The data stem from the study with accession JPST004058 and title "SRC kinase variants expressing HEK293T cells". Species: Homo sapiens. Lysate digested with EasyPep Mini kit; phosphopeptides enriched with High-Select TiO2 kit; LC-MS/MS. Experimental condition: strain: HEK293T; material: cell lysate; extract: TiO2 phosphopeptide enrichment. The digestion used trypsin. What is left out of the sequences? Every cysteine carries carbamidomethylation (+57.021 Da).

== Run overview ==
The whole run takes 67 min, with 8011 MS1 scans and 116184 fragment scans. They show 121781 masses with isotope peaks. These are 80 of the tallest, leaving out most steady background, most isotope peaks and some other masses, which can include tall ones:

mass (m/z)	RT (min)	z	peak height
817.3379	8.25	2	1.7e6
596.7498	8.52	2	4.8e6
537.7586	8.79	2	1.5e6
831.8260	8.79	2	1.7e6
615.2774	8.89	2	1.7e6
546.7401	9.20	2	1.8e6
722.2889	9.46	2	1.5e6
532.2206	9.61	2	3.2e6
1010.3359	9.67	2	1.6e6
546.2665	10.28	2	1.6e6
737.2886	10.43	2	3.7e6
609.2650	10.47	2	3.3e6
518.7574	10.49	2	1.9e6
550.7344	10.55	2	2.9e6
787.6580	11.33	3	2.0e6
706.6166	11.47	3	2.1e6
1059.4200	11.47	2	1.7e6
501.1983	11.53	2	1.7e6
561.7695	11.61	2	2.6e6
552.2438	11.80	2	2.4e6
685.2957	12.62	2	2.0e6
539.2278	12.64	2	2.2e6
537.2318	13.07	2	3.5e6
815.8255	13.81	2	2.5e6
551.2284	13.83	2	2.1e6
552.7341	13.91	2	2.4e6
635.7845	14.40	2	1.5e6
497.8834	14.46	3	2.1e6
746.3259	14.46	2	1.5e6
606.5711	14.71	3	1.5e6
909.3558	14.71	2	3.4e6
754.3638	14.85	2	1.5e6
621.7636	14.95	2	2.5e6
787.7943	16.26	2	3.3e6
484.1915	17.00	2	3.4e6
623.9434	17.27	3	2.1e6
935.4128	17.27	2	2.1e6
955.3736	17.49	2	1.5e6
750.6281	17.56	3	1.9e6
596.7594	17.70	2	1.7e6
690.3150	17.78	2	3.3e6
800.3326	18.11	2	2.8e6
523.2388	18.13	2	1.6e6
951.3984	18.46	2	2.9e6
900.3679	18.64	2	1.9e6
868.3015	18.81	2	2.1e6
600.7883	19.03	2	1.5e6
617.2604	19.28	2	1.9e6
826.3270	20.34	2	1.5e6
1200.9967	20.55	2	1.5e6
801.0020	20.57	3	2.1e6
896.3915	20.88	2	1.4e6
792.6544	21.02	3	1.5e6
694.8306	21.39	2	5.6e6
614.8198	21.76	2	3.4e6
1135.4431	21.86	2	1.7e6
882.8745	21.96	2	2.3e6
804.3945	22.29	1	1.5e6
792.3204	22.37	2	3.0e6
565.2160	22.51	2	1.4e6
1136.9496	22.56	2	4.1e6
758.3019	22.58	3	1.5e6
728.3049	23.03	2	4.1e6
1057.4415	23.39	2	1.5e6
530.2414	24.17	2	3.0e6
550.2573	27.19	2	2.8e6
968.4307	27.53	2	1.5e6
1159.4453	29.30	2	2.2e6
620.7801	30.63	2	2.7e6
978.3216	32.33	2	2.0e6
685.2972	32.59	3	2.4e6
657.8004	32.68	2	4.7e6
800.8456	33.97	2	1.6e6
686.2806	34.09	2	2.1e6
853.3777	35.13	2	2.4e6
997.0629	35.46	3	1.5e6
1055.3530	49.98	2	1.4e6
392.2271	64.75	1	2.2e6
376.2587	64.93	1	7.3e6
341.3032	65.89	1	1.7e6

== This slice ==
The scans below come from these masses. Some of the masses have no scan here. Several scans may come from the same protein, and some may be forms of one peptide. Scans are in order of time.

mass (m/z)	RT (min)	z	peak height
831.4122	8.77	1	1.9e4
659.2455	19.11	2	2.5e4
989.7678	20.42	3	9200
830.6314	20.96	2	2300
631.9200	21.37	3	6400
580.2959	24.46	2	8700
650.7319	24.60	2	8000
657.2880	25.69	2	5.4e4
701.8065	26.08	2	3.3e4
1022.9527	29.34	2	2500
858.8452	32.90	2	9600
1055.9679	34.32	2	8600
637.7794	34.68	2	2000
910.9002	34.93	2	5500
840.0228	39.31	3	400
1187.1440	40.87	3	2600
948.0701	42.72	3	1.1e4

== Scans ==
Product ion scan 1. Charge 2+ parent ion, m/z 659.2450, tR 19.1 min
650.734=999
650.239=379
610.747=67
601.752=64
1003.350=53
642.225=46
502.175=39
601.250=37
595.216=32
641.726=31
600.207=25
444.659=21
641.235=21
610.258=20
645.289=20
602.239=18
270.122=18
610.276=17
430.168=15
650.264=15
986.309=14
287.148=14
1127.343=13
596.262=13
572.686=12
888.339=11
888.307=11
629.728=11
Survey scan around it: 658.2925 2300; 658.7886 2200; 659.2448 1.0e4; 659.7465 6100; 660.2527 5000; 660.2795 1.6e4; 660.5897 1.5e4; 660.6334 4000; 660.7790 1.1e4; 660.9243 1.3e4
Matched peaks: 645.289: y(4) | 888.307: y(5) +Y(ph) | 444.659: y(5) 2+ | 1003.350: y(6) +D | 502.175: y(6) 2+ | 595.216: y(7) 2+ +W | 430.168: b(3) +QWD | 986.309: y(6)-NH3 | 287.148: a(2) | 610.258: precursor-H3PO4 2+ | 650.239: precursor-H2O 2+ | 650.734: precursor-NH3 2+
Rank 1: QWDY(ph)Y(ph)ARR
Match probability: 0.99
Protein: Pre-mRNA 3'-end-processing factor FIP1 (FIP1L1, Q6UN15)

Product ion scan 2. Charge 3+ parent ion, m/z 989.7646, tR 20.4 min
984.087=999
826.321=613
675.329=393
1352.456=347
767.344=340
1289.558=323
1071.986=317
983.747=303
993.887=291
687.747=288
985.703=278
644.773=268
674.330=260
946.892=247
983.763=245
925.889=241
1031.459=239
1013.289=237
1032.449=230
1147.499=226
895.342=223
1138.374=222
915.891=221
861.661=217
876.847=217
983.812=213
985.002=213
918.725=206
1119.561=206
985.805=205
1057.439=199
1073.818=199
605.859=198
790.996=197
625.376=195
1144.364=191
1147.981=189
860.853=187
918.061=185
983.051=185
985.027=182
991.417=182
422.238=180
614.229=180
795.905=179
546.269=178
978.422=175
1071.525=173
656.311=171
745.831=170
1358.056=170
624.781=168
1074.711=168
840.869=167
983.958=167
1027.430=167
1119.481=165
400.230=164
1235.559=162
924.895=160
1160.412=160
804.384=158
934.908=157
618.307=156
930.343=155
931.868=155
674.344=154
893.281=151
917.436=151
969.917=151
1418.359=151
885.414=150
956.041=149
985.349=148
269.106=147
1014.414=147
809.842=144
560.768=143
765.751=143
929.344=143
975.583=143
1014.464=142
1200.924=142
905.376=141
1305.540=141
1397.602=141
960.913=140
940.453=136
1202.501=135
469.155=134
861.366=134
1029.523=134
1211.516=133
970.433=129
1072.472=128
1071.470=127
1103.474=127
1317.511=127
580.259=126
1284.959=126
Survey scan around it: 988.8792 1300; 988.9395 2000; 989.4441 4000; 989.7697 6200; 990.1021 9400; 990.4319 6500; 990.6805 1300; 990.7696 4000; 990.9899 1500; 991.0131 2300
Matched peaks: 546.269: y(5) | 674.330: y(7) +GA | 1031.459: y(10) +DNQ | 580.259: y(12) 2+ +GA | 644.773: y(13) 2+ +E | 860.853: y(17) 2+ | 924.895: y(18) 2+ +Q | 1071.470: y(21) 2+ +PPV | 826.321: b(6) | 1119.481: b(9) +PPV | 1147.499: b(20) 2+ | 1211.516: b(22) 2+ +GA | 656.311: y(7)-H2O | 1014.414: y(10)-NH3 | 915.891: y(18)-H2O 2+ | 905.376: b(7)-H2O | 1202.501: b(22)-H2O 2+ | 983.763: precursor-H2O 3+ | 984.087: precursor-NH3 3+ | 422.238: internal PPVQ
Rank 1: RPQY(ph)SNPPVQGEVM(ox)EGADNQGAGEQGR
Match probability: 0.25
Close rivals: something unlisted (prob. 0.75)
Protein: Y-box-binding protein 1 (YBX1, P67809), if the peptide is right

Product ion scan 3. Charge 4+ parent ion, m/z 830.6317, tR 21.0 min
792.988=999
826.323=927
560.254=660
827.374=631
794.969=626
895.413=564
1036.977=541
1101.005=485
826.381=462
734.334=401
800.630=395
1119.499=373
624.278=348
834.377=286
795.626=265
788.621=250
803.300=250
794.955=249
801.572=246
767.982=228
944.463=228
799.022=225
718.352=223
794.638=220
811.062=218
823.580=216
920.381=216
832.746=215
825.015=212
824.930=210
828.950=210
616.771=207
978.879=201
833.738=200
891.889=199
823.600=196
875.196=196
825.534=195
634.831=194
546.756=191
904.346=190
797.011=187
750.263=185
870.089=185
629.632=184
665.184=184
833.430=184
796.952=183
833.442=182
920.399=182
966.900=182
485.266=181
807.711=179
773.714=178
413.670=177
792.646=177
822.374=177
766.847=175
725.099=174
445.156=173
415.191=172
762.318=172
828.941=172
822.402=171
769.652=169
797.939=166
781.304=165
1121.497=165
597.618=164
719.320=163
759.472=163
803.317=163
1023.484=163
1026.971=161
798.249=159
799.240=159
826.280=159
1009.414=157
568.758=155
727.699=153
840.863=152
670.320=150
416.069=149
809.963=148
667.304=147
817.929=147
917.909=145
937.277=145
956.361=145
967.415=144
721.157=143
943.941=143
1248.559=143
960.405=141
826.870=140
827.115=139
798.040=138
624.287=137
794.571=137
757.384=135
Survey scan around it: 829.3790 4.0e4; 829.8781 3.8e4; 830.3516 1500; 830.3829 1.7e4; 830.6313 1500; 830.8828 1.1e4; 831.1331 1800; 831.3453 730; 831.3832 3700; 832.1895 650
Matched peaks: 485.266: y(9) 2+ | 634.831: y(12) 2+ +NQG | 943.941: y(18) 2+ | 629.632: y(18) 3+ | 1036.977: y(20) 2+ +GE | 1101.005: y(21) 2+ +Q | 734.334: y(21) 3+ | 870.089: y(25) 3+ | 826.323: b(6) | 413.670: b(6) 2+ | 1119.499: b(9) +PPV | 560.254: b(9) 2+ | 624.278: b(10) 2+ +Q | 766.847: b(13) 2+ +GEV | 960.405: b(17)-NH3 2+ | 826.381: precursor-NH3 4+
Rank 1: RPQY(ph)SNPPVQGEVM(ox)EGADNQGAGEQGRPVR
Match probability: 0.90
Protein: Y-box-binding protein 1 (YBX1, P67809)

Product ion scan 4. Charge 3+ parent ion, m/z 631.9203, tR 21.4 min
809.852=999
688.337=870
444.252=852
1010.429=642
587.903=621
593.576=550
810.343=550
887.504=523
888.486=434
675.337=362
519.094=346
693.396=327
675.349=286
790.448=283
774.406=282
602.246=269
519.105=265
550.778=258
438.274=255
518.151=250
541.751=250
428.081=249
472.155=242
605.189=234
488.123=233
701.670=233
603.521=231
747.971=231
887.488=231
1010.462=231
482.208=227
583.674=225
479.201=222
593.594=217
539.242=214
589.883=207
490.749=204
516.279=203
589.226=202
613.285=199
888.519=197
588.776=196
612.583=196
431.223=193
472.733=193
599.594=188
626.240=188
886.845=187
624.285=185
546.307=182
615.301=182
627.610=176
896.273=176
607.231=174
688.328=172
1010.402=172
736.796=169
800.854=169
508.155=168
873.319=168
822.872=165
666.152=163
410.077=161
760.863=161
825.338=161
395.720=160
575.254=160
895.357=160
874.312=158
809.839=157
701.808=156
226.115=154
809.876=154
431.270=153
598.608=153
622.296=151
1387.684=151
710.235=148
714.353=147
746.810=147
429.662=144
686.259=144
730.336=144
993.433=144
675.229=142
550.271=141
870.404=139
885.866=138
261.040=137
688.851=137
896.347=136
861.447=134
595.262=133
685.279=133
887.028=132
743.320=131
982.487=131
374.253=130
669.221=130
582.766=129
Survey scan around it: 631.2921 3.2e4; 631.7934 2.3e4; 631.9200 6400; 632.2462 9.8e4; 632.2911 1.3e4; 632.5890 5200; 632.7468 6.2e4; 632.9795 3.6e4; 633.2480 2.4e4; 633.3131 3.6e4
Matched peaks: 431.270: y(4) | 546.307: y(5) +D | 675.337: y(6) +E | 774.406: y(7) +V | 861.447: y(8) +S | 431.223: y(8) 2+ | 550.271: y(10) 2+ +TH | 688.337: y(12) 2+ +FE | 809.852: y(13) 2+ +Y(ph) | 593.576: y(14) 3+ +C | 519.094: b(3) +DCY(ph) | 666.152: b(4) +F | 874.312: b(14) 2+ | 490.749: y(9)-H2O 2+ | 800.854: y(13)-H2O 2+ | 508.155: b(7)-H2O 2+ | 626.240: precursor-NH3 3+
Rank 1: DCY(ph)FETHSVEDAGRK
Match probability: 0.99
Protein: Tetratricopeptide repeat protein 5 (TTC5, Q8N0Z6)

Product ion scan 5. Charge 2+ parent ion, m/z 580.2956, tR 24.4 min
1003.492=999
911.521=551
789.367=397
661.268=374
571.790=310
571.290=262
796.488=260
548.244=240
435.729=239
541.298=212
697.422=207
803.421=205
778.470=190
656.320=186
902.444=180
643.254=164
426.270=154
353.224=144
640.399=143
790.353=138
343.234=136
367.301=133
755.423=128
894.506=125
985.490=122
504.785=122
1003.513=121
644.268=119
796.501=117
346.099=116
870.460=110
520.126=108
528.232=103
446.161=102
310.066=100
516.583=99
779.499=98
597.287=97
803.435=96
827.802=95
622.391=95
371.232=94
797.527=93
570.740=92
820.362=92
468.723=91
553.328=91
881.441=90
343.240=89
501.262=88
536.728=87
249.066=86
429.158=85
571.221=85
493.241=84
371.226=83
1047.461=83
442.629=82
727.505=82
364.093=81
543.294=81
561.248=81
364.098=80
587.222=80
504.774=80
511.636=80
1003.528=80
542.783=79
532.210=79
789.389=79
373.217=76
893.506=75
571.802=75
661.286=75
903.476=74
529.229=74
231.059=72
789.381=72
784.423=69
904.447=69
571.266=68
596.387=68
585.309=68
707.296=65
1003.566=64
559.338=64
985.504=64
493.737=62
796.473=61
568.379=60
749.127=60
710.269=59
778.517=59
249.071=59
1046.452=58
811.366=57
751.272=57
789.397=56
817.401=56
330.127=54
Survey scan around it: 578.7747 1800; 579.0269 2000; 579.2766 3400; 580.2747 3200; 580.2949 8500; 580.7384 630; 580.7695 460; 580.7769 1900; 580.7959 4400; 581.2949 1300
Matched peaks: 249.071: y(2) +DD | 364.098: y(3) +D | 661.268: y(6) +PTV | 789.367: y(7) +K | 902.444: y(8) +I | 1003.492: y(9) +T | 371.226: b(4) | 697.422: b(7) +KPT | 796.488: b(8) +V | 911.521: b(9) +D | 231.059: y(2)-H2O | 643.254: y(6)-H2O | 985.490: y(9)-H2O | 493.241: y(9)-H2O 2+ | 493.737: y(9)-NH3 2+ | 542.783: y(10)-H2O 2+ | 353.224: b(4)-H2O | 778.470: b(8)-H2O | 893.506: b(9)-H2O | 894.506: b(9)-NH3 | 504.774: b(10)-H2O 2+ | 343.234: a(4) | 571.290: precursor-H2O 2+ | 571.790: precursor-NH3 2+ | 330.127: internal VDD | 426.270: internal KPTV | 528.232: internal PTVDD
Rank 1: GVTIKPTVDDD
Match probability: 0.99
Protein: Eukaryotic translation initiation factor 2 subunit 3 (EIF2S3, P41091) (or a close relative)

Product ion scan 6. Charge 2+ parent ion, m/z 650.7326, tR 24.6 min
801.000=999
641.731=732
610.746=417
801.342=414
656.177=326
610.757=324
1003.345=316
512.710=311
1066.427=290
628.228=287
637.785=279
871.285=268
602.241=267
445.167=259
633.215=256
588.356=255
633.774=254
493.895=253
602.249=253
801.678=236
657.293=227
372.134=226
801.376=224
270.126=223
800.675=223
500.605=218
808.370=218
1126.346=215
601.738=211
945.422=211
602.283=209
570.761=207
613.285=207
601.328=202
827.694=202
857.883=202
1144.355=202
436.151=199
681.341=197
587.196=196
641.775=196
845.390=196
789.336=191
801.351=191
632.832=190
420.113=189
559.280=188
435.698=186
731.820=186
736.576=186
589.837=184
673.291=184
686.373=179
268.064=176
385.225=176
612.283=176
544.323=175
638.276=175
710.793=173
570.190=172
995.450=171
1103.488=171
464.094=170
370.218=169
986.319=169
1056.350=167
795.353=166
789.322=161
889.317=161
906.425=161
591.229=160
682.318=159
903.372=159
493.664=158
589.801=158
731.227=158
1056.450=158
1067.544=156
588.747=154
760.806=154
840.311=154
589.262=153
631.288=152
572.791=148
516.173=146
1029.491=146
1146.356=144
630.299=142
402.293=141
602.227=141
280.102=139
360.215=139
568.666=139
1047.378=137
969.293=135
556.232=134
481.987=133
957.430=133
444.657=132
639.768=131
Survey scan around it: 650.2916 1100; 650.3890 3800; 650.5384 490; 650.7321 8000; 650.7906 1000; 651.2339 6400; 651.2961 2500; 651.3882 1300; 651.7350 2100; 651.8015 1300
Matched peaks: 444.657: y(5) 2+ | 1003.345: y(6) +D | 656.177: b(4) | 1126.346: b(7) +Y(ph)AR | 385.225: y(3)-NH3 | 871.285: y(5)-NH3 | 436.151: y(5)-NH3 2+ | 986.319: y(6)-NH3 | 493.664: y(6)-NH3 2+ | 270.126: a(2) | 601.738: precursor-H3PO4 2+ | 641.731: precursor-H2O 2+ | 602.241: precursor-H3PO4 2+ 13C
Rank 1: (pyro)-QWDY(ph)Y(ph)ARR
Match probability: 0.90
Protein: Pre-mRNA 3'-end-processing factor FIP1 (FIP1L1, Q6UN15)

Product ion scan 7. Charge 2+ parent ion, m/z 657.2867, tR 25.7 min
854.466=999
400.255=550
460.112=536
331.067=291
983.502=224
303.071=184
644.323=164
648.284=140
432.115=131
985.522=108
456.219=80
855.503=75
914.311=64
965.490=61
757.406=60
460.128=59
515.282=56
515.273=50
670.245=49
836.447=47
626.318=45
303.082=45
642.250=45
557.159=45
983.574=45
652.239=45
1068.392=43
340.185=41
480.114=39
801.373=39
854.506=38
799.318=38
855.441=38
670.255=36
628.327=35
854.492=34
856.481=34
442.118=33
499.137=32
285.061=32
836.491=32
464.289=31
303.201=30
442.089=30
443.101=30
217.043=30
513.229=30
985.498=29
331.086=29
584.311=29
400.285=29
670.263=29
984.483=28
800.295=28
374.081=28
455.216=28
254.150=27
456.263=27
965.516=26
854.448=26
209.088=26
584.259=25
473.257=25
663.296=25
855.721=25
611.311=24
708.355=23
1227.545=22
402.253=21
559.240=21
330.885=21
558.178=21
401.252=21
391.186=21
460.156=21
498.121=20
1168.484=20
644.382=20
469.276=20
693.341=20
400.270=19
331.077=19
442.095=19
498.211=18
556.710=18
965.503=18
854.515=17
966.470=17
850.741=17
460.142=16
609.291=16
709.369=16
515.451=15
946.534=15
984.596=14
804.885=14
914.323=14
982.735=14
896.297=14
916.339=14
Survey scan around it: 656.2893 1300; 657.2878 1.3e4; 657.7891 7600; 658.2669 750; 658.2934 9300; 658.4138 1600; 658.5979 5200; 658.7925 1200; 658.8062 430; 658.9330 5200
Matched peaks: 303.201: y(3) +GVK | 400.255: y(4) +P | 515.282: y(5) +D | 644.323: y(6) +E | 757.406: y(7) +L | 854.466: y(8) +P | 983.502: y(9) +E | 331.067: b(2) +SY(ph) | 460.112: b(3) +E | 557.159: b(4) +P | 670.245: b(5) +L | 914.323: b(7) +ED | 1068.392: b(9) +PG | 626.318: y(6)-H2O | 836.447: y(8)-H2O | 965.490: y(9)-H2O | 966.470: y(9)-NH3 | 442.095: b(3)-H2O | 652.239: b(5)-H2O | 896.297: b(7)-H2O | 303.071: a(2) | 432.115: a(3) | 642.250: a(5) | 648.284: precursor-H2O 2+ | 254.150: internal PGV | 340.185: internal EPL | 455.216: internal PLED
Rank 1: SY(ph)EPLEDPGVK
Match probability: 0.99
Protein: Transaldolase (TALDO1, P37837)

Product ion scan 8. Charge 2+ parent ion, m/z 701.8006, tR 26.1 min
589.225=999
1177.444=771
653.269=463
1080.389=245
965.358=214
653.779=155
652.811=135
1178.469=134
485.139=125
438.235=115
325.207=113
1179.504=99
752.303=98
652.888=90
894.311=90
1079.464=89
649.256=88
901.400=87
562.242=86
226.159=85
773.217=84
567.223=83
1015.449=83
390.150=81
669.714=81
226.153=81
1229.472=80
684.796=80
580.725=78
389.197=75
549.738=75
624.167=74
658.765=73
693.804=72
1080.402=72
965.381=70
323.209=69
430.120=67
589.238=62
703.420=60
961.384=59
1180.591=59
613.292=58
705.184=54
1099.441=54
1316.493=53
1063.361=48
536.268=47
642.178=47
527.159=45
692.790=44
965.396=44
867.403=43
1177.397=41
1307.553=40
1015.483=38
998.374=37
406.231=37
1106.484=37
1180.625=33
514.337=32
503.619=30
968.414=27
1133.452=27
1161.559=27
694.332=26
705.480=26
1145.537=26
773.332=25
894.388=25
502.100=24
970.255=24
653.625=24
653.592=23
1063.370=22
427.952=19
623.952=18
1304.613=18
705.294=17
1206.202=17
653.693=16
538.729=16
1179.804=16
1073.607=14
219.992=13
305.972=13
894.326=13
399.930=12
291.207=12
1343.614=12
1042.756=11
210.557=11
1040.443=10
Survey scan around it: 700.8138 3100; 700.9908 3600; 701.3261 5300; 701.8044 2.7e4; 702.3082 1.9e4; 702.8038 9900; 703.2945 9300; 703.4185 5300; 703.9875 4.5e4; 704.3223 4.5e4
Matched peaks: 536.268: y(4) | 894.326: y(6) +Y(ph)D | 965.358: y(7) +A | 1080.389: y(8) +D | 1177.444: y(9) +P | 589.225: y(9) 2+ | 653.269: y(10) 2+ +K | 226.153: b(2) +PK | 323.209: b(3) +P | 438.235: b(4) +D | 752.303: b(6) +AY(ph) | 998.374: b(8) +DM | 1063.361: y(8)-NH3 | 652.811: precursor-H3PO4 2+ | 692.790: precursor-H2O 2+ | 642.178: internal PDAY(ph)D | 773.217: internal PDAY(ph)DM
Rank 1: PKPDAY(ph)DMMVR
Match probability: 0.99
Protein: Nucleolar protein 14 (NOP14, P78316)

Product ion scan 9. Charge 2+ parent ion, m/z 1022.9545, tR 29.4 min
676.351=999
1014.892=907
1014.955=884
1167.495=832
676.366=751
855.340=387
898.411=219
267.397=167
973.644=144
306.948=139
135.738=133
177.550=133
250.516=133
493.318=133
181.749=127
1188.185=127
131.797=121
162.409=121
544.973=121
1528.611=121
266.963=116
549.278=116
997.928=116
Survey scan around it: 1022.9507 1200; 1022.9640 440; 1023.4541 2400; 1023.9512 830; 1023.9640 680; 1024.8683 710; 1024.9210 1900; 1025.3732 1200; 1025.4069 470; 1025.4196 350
Matched peaks: 676.351: y(6)
Rank 1: YMLTHQELAS(ph)DGEIETK
Match probability: 0.35
Close rivals: YMLT(ph)HQELASDGEIETK (prob. 0.15); Y(ph)MLTHQELASDGEIETK (prob. 0.05); something unlisted (prob. 0.45)
Protein: Kinesin-like protein KIF23 (KIF23, Q02241), if the peptide is right

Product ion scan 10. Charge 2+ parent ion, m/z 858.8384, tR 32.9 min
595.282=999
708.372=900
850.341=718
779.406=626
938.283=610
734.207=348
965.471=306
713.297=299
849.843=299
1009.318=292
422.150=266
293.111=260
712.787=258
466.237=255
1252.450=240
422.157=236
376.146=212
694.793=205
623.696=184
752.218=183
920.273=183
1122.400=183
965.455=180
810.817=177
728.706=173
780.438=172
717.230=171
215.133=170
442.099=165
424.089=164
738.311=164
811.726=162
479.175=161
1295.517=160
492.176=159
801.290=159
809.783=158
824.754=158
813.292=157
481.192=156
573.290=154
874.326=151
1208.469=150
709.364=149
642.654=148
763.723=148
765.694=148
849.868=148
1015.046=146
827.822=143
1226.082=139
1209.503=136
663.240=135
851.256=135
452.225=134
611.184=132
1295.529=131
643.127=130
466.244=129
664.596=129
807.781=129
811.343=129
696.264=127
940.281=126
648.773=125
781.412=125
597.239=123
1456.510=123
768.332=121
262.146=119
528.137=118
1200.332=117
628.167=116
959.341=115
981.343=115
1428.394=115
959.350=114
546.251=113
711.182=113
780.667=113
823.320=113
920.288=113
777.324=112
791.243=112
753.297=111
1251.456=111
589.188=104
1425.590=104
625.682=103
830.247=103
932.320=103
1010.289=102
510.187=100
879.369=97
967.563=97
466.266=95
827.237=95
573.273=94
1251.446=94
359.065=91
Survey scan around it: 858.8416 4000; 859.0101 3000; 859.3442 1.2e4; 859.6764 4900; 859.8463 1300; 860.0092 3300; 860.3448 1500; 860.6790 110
Matched peaks: 262.146: y(2) +SR | 466.244: y(4) +GF | 595.282: y(5) +E | 708.372: y(6) +L | 779.406: y(7) +A | 965.471: y(9) +GE | 1295.529: y(11) +SY(ph) | 712.787: y(12) 2+ +E | 293.111: b(2) +YE | 422.157: b(3) +E | 752.218: b(5) +SY(ph) | 938.283: b(7) +GE | 1009.318: b(8) +A | 1122.400: b(9) +L | 1251.446: b(10) +E | 734.207: b(5)-H2O | 920.273: b(7)-H2O | 849.843: precursor-H2O 2+ | 850.341: precursor-NH3 2+
Rank 1: YEESY(ph)GEALEGFSR
Match probability: 0.90
Protein: Tetratricopeptide repeat protein 5 (TTC5, Q8N0Z6)

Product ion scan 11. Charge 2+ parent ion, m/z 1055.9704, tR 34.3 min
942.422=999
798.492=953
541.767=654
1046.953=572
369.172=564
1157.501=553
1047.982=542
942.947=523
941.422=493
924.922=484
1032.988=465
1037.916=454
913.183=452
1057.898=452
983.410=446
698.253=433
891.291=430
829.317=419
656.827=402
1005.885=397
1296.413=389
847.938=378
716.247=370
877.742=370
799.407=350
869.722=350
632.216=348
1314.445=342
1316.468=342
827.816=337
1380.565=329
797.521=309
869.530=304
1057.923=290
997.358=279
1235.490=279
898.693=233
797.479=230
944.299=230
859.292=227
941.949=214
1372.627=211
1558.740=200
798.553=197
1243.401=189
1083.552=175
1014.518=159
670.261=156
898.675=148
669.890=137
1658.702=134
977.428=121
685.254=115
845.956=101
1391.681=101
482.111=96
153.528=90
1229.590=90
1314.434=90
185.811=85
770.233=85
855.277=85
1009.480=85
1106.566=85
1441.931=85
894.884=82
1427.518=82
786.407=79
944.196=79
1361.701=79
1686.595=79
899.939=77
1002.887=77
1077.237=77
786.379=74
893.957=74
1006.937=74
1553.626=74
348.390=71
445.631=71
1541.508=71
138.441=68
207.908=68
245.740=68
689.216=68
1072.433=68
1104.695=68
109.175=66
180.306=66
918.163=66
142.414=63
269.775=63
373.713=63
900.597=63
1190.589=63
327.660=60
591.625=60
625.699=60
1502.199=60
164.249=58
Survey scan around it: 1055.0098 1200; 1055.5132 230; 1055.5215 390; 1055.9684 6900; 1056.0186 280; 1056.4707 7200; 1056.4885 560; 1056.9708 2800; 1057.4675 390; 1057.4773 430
Matched peaks: 797.479: y(7) | 941.422: y(16) 2+ | 698.253: b(6) | 1243.401: b(11) | 1314.445: b(12) +A | 1296.413: b(12)-H2O | 670.261: a(6) | 1046.953: precursor-H2O 2+
Rank 1: TGAPQY(ph)GSY(ph)GTAPVNLNIK
Match probability: 0.50
Close rivals: TGAPQY(ph)GS(ph)YGTAPVNLNIK (prob. 0.05); something unlisted (prob. 0.45)
Protein: Pre-mRNA 3'-end-processing factor FIP1 (FIP1L1, Q6UN15), if the peptide is right

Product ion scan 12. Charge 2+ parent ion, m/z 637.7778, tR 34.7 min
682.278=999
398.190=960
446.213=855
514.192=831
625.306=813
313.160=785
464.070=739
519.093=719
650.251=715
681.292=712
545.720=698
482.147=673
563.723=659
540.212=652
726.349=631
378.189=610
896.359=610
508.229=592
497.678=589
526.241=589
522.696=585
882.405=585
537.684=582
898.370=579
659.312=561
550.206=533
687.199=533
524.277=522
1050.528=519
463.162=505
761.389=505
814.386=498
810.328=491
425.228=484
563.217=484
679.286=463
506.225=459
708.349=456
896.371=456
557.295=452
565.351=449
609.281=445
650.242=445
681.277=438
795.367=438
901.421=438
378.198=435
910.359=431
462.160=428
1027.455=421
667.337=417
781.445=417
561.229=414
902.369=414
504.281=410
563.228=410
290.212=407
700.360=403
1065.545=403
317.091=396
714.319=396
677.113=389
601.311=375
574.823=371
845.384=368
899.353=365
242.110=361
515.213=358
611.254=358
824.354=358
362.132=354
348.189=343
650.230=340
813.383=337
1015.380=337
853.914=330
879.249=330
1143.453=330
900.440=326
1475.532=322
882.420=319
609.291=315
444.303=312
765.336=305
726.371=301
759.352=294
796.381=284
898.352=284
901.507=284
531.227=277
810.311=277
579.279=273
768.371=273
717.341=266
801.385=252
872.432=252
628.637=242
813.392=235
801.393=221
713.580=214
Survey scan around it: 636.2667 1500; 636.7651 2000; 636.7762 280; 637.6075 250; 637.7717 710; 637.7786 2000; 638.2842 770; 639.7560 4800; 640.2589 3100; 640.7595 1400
Matched peaks: 462.160: y(3) +SY(ph)L | 650.242: y(5) +TS | 896.371: y(7) +FV | 526.241: b(5) | 625.306: b(6) +V | 313.160: b(6) 2+ | 726.349: b(7) +T | 813.392: b(8) +S | 1143.453: b(10) +SY(ph) | 508.229: b(5)-H2O | 708.349: b(7)-H2O | 795.367: b(8)-H2O | 398.190: b(8)-H2O 2+ | 882.405: b(9)-H2O | 563.228: b(10)-H2O 2+
Rank 1: GPHSFVTSSY(ph)L
Match probability: 0.80
Close rivals: GPHSFVTSS(ph)YL (prob. 0.20)
Protein: Bromodomain and PHD finger-containing protein 3 (BRPF3, Q9ULD4)

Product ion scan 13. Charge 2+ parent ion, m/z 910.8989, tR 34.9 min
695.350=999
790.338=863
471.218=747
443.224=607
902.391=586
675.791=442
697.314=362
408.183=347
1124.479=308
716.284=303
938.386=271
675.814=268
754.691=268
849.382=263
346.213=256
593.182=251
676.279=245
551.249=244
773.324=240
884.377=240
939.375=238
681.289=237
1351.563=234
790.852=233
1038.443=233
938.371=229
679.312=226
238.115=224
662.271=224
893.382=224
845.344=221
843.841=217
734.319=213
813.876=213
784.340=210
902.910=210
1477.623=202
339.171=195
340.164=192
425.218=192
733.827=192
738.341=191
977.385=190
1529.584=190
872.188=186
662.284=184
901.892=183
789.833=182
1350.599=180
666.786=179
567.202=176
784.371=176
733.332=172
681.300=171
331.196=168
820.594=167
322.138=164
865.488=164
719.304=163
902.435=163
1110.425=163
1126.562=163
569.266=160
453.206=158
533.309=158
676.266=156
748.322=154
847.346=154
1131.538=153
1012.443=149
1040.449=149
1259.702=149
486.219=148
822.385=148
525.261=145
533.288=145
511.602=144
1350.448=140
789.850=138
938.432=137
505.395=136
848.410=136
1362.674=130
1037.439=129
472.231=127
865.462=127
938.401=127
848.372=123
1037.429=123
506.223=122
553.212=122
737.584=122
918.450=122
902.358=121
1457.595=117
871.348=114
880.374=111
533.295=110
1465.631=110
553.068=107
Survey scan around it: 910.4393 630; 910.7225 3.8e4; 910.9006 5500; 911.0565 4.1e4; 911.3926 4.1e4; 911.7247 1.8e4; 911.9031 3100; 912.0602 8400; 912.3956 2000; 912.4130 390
Matched peaks: 695.350: y(5) | 938.386: y(6) +Y(ph) | 1037.439: y(7) +V | 1124.479: y(8) +S | 675.791: y(10) 2+ +PE | 789.833: y(12) 2+ +NN | 471.218: b(4) | 697.314: b(6) +PE | 784.340: b(7) +S | 666.786: y(10)-H2O 2+ | 453.206: b(4)-H2O | 551.249: b(5)-NH3 | 1529.584: b(12)-NH3 | 443.224: a(4) | 901.892: precursor-H2O 2+ | 902.391: precursor-NH3 2+ | 593.182: internal Y(ph)YW
Rank 1: EINNPESVY(ph)YWAQK
Match probability: 0.99
Protein: Deoxyhypusine synthase (DHPS, P49366)

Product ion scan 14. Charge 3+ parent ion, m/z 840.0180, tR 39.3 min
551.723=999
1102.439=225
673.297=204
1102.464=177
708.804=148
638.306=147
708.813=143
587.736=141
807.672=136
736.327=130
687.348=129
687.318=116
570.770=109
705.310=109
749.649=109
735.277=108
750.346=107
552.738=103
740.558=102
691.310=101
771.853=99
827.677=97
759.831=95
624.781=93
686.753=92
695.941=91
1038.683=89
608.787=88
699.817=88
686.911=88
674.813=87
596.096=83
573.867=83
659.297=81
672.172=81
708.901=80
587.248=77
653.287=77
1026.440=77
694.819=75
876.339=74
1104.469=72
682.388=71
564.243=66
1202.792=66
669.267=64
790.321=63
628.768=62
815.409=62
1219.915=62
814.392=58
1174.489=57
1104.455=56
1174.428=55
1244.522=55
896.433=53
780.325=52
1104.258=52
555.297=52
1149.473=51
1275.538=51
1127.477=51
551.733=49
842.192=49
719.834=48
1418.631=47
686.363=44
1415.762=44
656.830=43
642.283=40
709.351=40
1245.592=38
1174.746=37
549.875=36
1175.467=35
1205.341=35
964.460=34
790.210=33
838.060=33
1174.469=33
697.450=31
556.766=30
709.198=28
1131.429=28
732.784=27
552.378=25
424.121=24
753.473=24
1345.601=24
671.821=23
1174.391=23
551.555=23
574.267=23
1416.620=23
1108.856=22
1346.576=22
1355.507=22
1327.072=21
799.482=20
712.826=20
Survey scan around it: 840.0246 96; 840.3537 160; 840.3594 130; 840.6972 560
Matched peaks: 876.339: y(6) | 1102.439: y(8) +PE | 551.723: y(8) 2+ | 587.248: y(9) 2+ +A | 1244.522: y(10) +A | 1026.440: b(8) | 1127.477: b(9) +T | 564.243: b(9) 2+ | 1345.601: b(11) +FA | 673.297: b(11) 2+ | 1416.620: b(12) +A | 708.813: b(12) 2+ | 628.768: b(10)-H2O 2+ | 699.817: b(12)-H2O 2+
Rank 1: ATRDELPY(ph)TFAAPESY(ph)EELR
Match probability: 0.65
Close rivals: ATRDELPY(ph)TFAAPES(ph)YEELR (prob. 0.20)
Protein: Nucleolar protein 14 (NOP14, P78316)

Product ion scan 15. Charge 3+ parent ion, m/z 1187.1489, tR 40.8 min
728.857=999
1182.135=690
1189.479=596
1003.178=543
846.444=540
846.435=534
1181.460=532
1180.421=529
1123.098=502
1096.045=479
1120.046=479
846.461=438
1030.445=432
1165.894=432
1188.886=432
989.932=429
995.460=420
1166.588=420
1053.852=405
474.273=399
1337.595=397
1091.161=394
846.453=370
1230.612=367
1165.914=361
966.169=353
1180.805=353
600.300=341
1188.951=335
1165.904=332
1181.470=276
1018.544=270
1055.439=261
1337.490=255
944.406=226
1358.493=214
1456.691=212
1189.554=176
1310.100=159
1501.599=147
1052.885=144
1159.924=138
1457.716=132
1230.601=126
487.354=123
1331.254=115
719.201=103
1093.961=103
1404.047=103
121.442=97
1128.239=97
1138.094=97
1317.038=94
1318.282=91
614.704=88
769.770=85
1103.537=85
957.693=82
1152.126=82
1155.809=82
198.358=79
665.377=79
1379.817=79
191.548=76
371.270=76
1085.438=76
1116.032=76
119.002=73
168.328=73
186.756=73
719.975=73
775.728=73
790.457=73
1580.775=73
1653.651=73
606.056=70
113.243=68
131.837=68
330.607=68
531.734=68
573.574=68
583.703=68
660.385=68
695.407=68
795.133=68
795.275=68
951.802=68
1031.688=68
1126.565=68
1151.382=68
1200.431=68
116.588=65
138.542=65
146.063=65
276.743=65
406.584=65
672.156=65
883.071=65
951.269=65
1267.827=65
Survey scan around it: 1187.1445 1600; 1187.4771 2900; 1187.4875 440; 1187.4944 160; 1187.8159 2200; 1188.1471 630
Matched peaks: 474.273: y(4) | 846.444: y(7) +PFQ | 1018.544: y(9) +AT | 1230.612: y(11) +PD | 1456.691: y(13) +PE | 728.857: y(13) 2+ | 989.932: y(18) 2+ | 944.406: b(9) | 1337.490: b(12) +S(ph)PE | 1181.470: precursor-NH3 3+
Rank 1: DHGFEVASTS(ph)PEDES(ph)PGSNPEPDATPFQEGLR
Match probability: 0.65
Close rivals: DHGFEVASTS(ph)PEDESPGS(ph)NPEPDATPFQEGLR (prob. 0.15); something unlisted (prob. 0.20)
Protein: Caspase-9 (CASP9, P55211), if the peptide is right

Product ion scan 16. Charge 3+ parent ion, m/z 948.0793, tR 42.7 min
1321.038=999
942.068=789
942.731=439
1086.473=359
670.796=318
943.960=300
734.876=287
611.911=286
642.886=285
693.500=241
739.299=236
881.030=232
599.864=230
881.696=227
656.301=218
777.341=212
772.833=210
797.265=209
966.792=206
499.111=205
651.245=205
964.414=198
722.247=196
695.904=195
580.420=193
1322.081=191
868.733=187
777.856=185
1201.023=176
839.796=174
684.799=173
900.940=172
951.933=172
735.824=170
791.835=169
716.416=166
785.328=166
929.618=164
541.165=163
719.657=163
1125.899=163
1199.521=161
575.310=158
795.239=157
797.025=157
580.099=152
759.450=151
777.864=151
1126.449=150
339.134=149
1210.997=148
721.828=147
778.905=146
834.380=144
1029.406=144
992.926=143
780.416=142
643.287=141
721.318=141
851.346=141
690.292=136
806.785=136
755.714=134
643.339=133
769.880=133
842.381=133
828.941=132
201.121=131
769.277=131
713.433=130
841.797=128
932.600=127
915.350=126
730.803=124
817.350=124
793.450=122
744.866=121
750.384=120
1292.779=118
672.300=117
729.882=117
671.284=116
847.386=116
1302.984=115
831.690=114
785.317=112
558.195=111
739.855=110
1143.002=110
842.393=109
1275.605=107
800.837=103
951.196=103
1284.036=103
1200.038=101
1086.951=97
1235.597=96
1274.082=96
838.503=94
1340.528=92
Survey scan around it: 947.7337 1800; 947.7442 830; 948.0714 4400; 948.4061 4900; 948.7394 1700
Matched peaks: 575.310: y(5) | 670.796: y(11) 2+ | 721.318: y(12) 2+ +T | 777.864: y(13) 2+ +L | 842.381: y(14) 2+ +E | 964.414: y(16) 2+ +DE | 1199.521: y(20) 2+ | 1321.038: y(21) 2+ +Y(ph) | 881.030: y(21) 3+ | 201.121: b(2) +SI | 558.195: b(4) +Y(ph)N | 671.284: b(5) +L | 785.328: b(6) +N | 1029.406: b(8) +ED | 541.165: b(4)-NH3 | 643.287: a(5) | 942.068: precursor-NH3 3+
Rank 1: SIY(ph)NLNEDEELTHY(ph)GQSLADIEK at M+1
Match probability: 0.90
Protein: Nucleolar protein 14 (NOP14, P78316)

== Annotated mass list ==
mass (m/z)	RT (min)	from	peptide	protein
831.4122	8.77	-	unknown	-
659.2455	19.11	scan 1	QWDY(ph)Y(ph)ARR	FIP1L1
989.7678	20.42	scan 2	RPQY(ph)SNPPVQGEVM(ox)EGADNQGAGEQGR (only a guess)	YBX1, if the peptide is right
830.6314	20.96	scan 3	RPQY(ph)SNPPVQGEVM(ox)EGADNQGAGEQGRPVR	YBX1
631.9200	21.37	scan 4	DCY(ph)FETHSVEDAGRK	TTC5
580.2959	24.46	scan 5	GVTIKPTVDDD	EIF2S3 (or a close relative)
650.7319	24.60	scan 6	(pyro)-QWDY(ph)Y(ph)ARR	FIP1L1
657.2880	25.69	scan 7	SY(ph)EPLEDPGVK	TALDO1
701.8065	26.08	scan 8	PKPDAY(ph)DMMVR	NOP14
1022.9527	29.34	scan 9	YMLTHQELAS(ph)DGEIETK (only a guess)	KIF23, if the peptide is right
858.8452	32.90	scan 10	YEESY(ph)GEALEGFSR	TTC5
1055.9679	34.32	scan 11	TGAPQY(ph)GSY(ph)GTAPVNLNIK (uncertain)	FIP1L1, if the peptide is right
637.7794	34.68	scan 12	GPHSFVTSSY(ph)L (site uncertain)	BRPF3
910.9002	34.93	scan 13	EINNPESVY(ph)YWAQK	DHPS
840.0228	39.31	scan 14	ATRDELPY(ph)TFAAPESY(ph)EELR (site uncertain)	NOP14
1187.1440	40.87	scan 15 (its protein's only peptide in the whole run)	DHGFEVASTS(ph)PEDES(ph)PGSNPEPDATPFQEGLR (uncertain)	CASP9, if the peptide is right (rests on one peptide)
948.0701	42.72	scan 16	SIY(ph)NLNEDEELTHY(ph)GQSLADIEK at M+1	NOP14

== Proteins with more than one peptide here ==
- Scans 4 and 10: 2 peptides of Tetratricopeptide repeat protein 5 (TTC5, Q8N0Z6). These scans cover residues 28-42 and 236-249 of its 440 residues.
- Scans 8, 14 and 16: 3 peptides of Nucleolar protein 14 (NOP14, P78316). These scans cover residues 117-139, 248-258 and 417-436 of its 857 residues.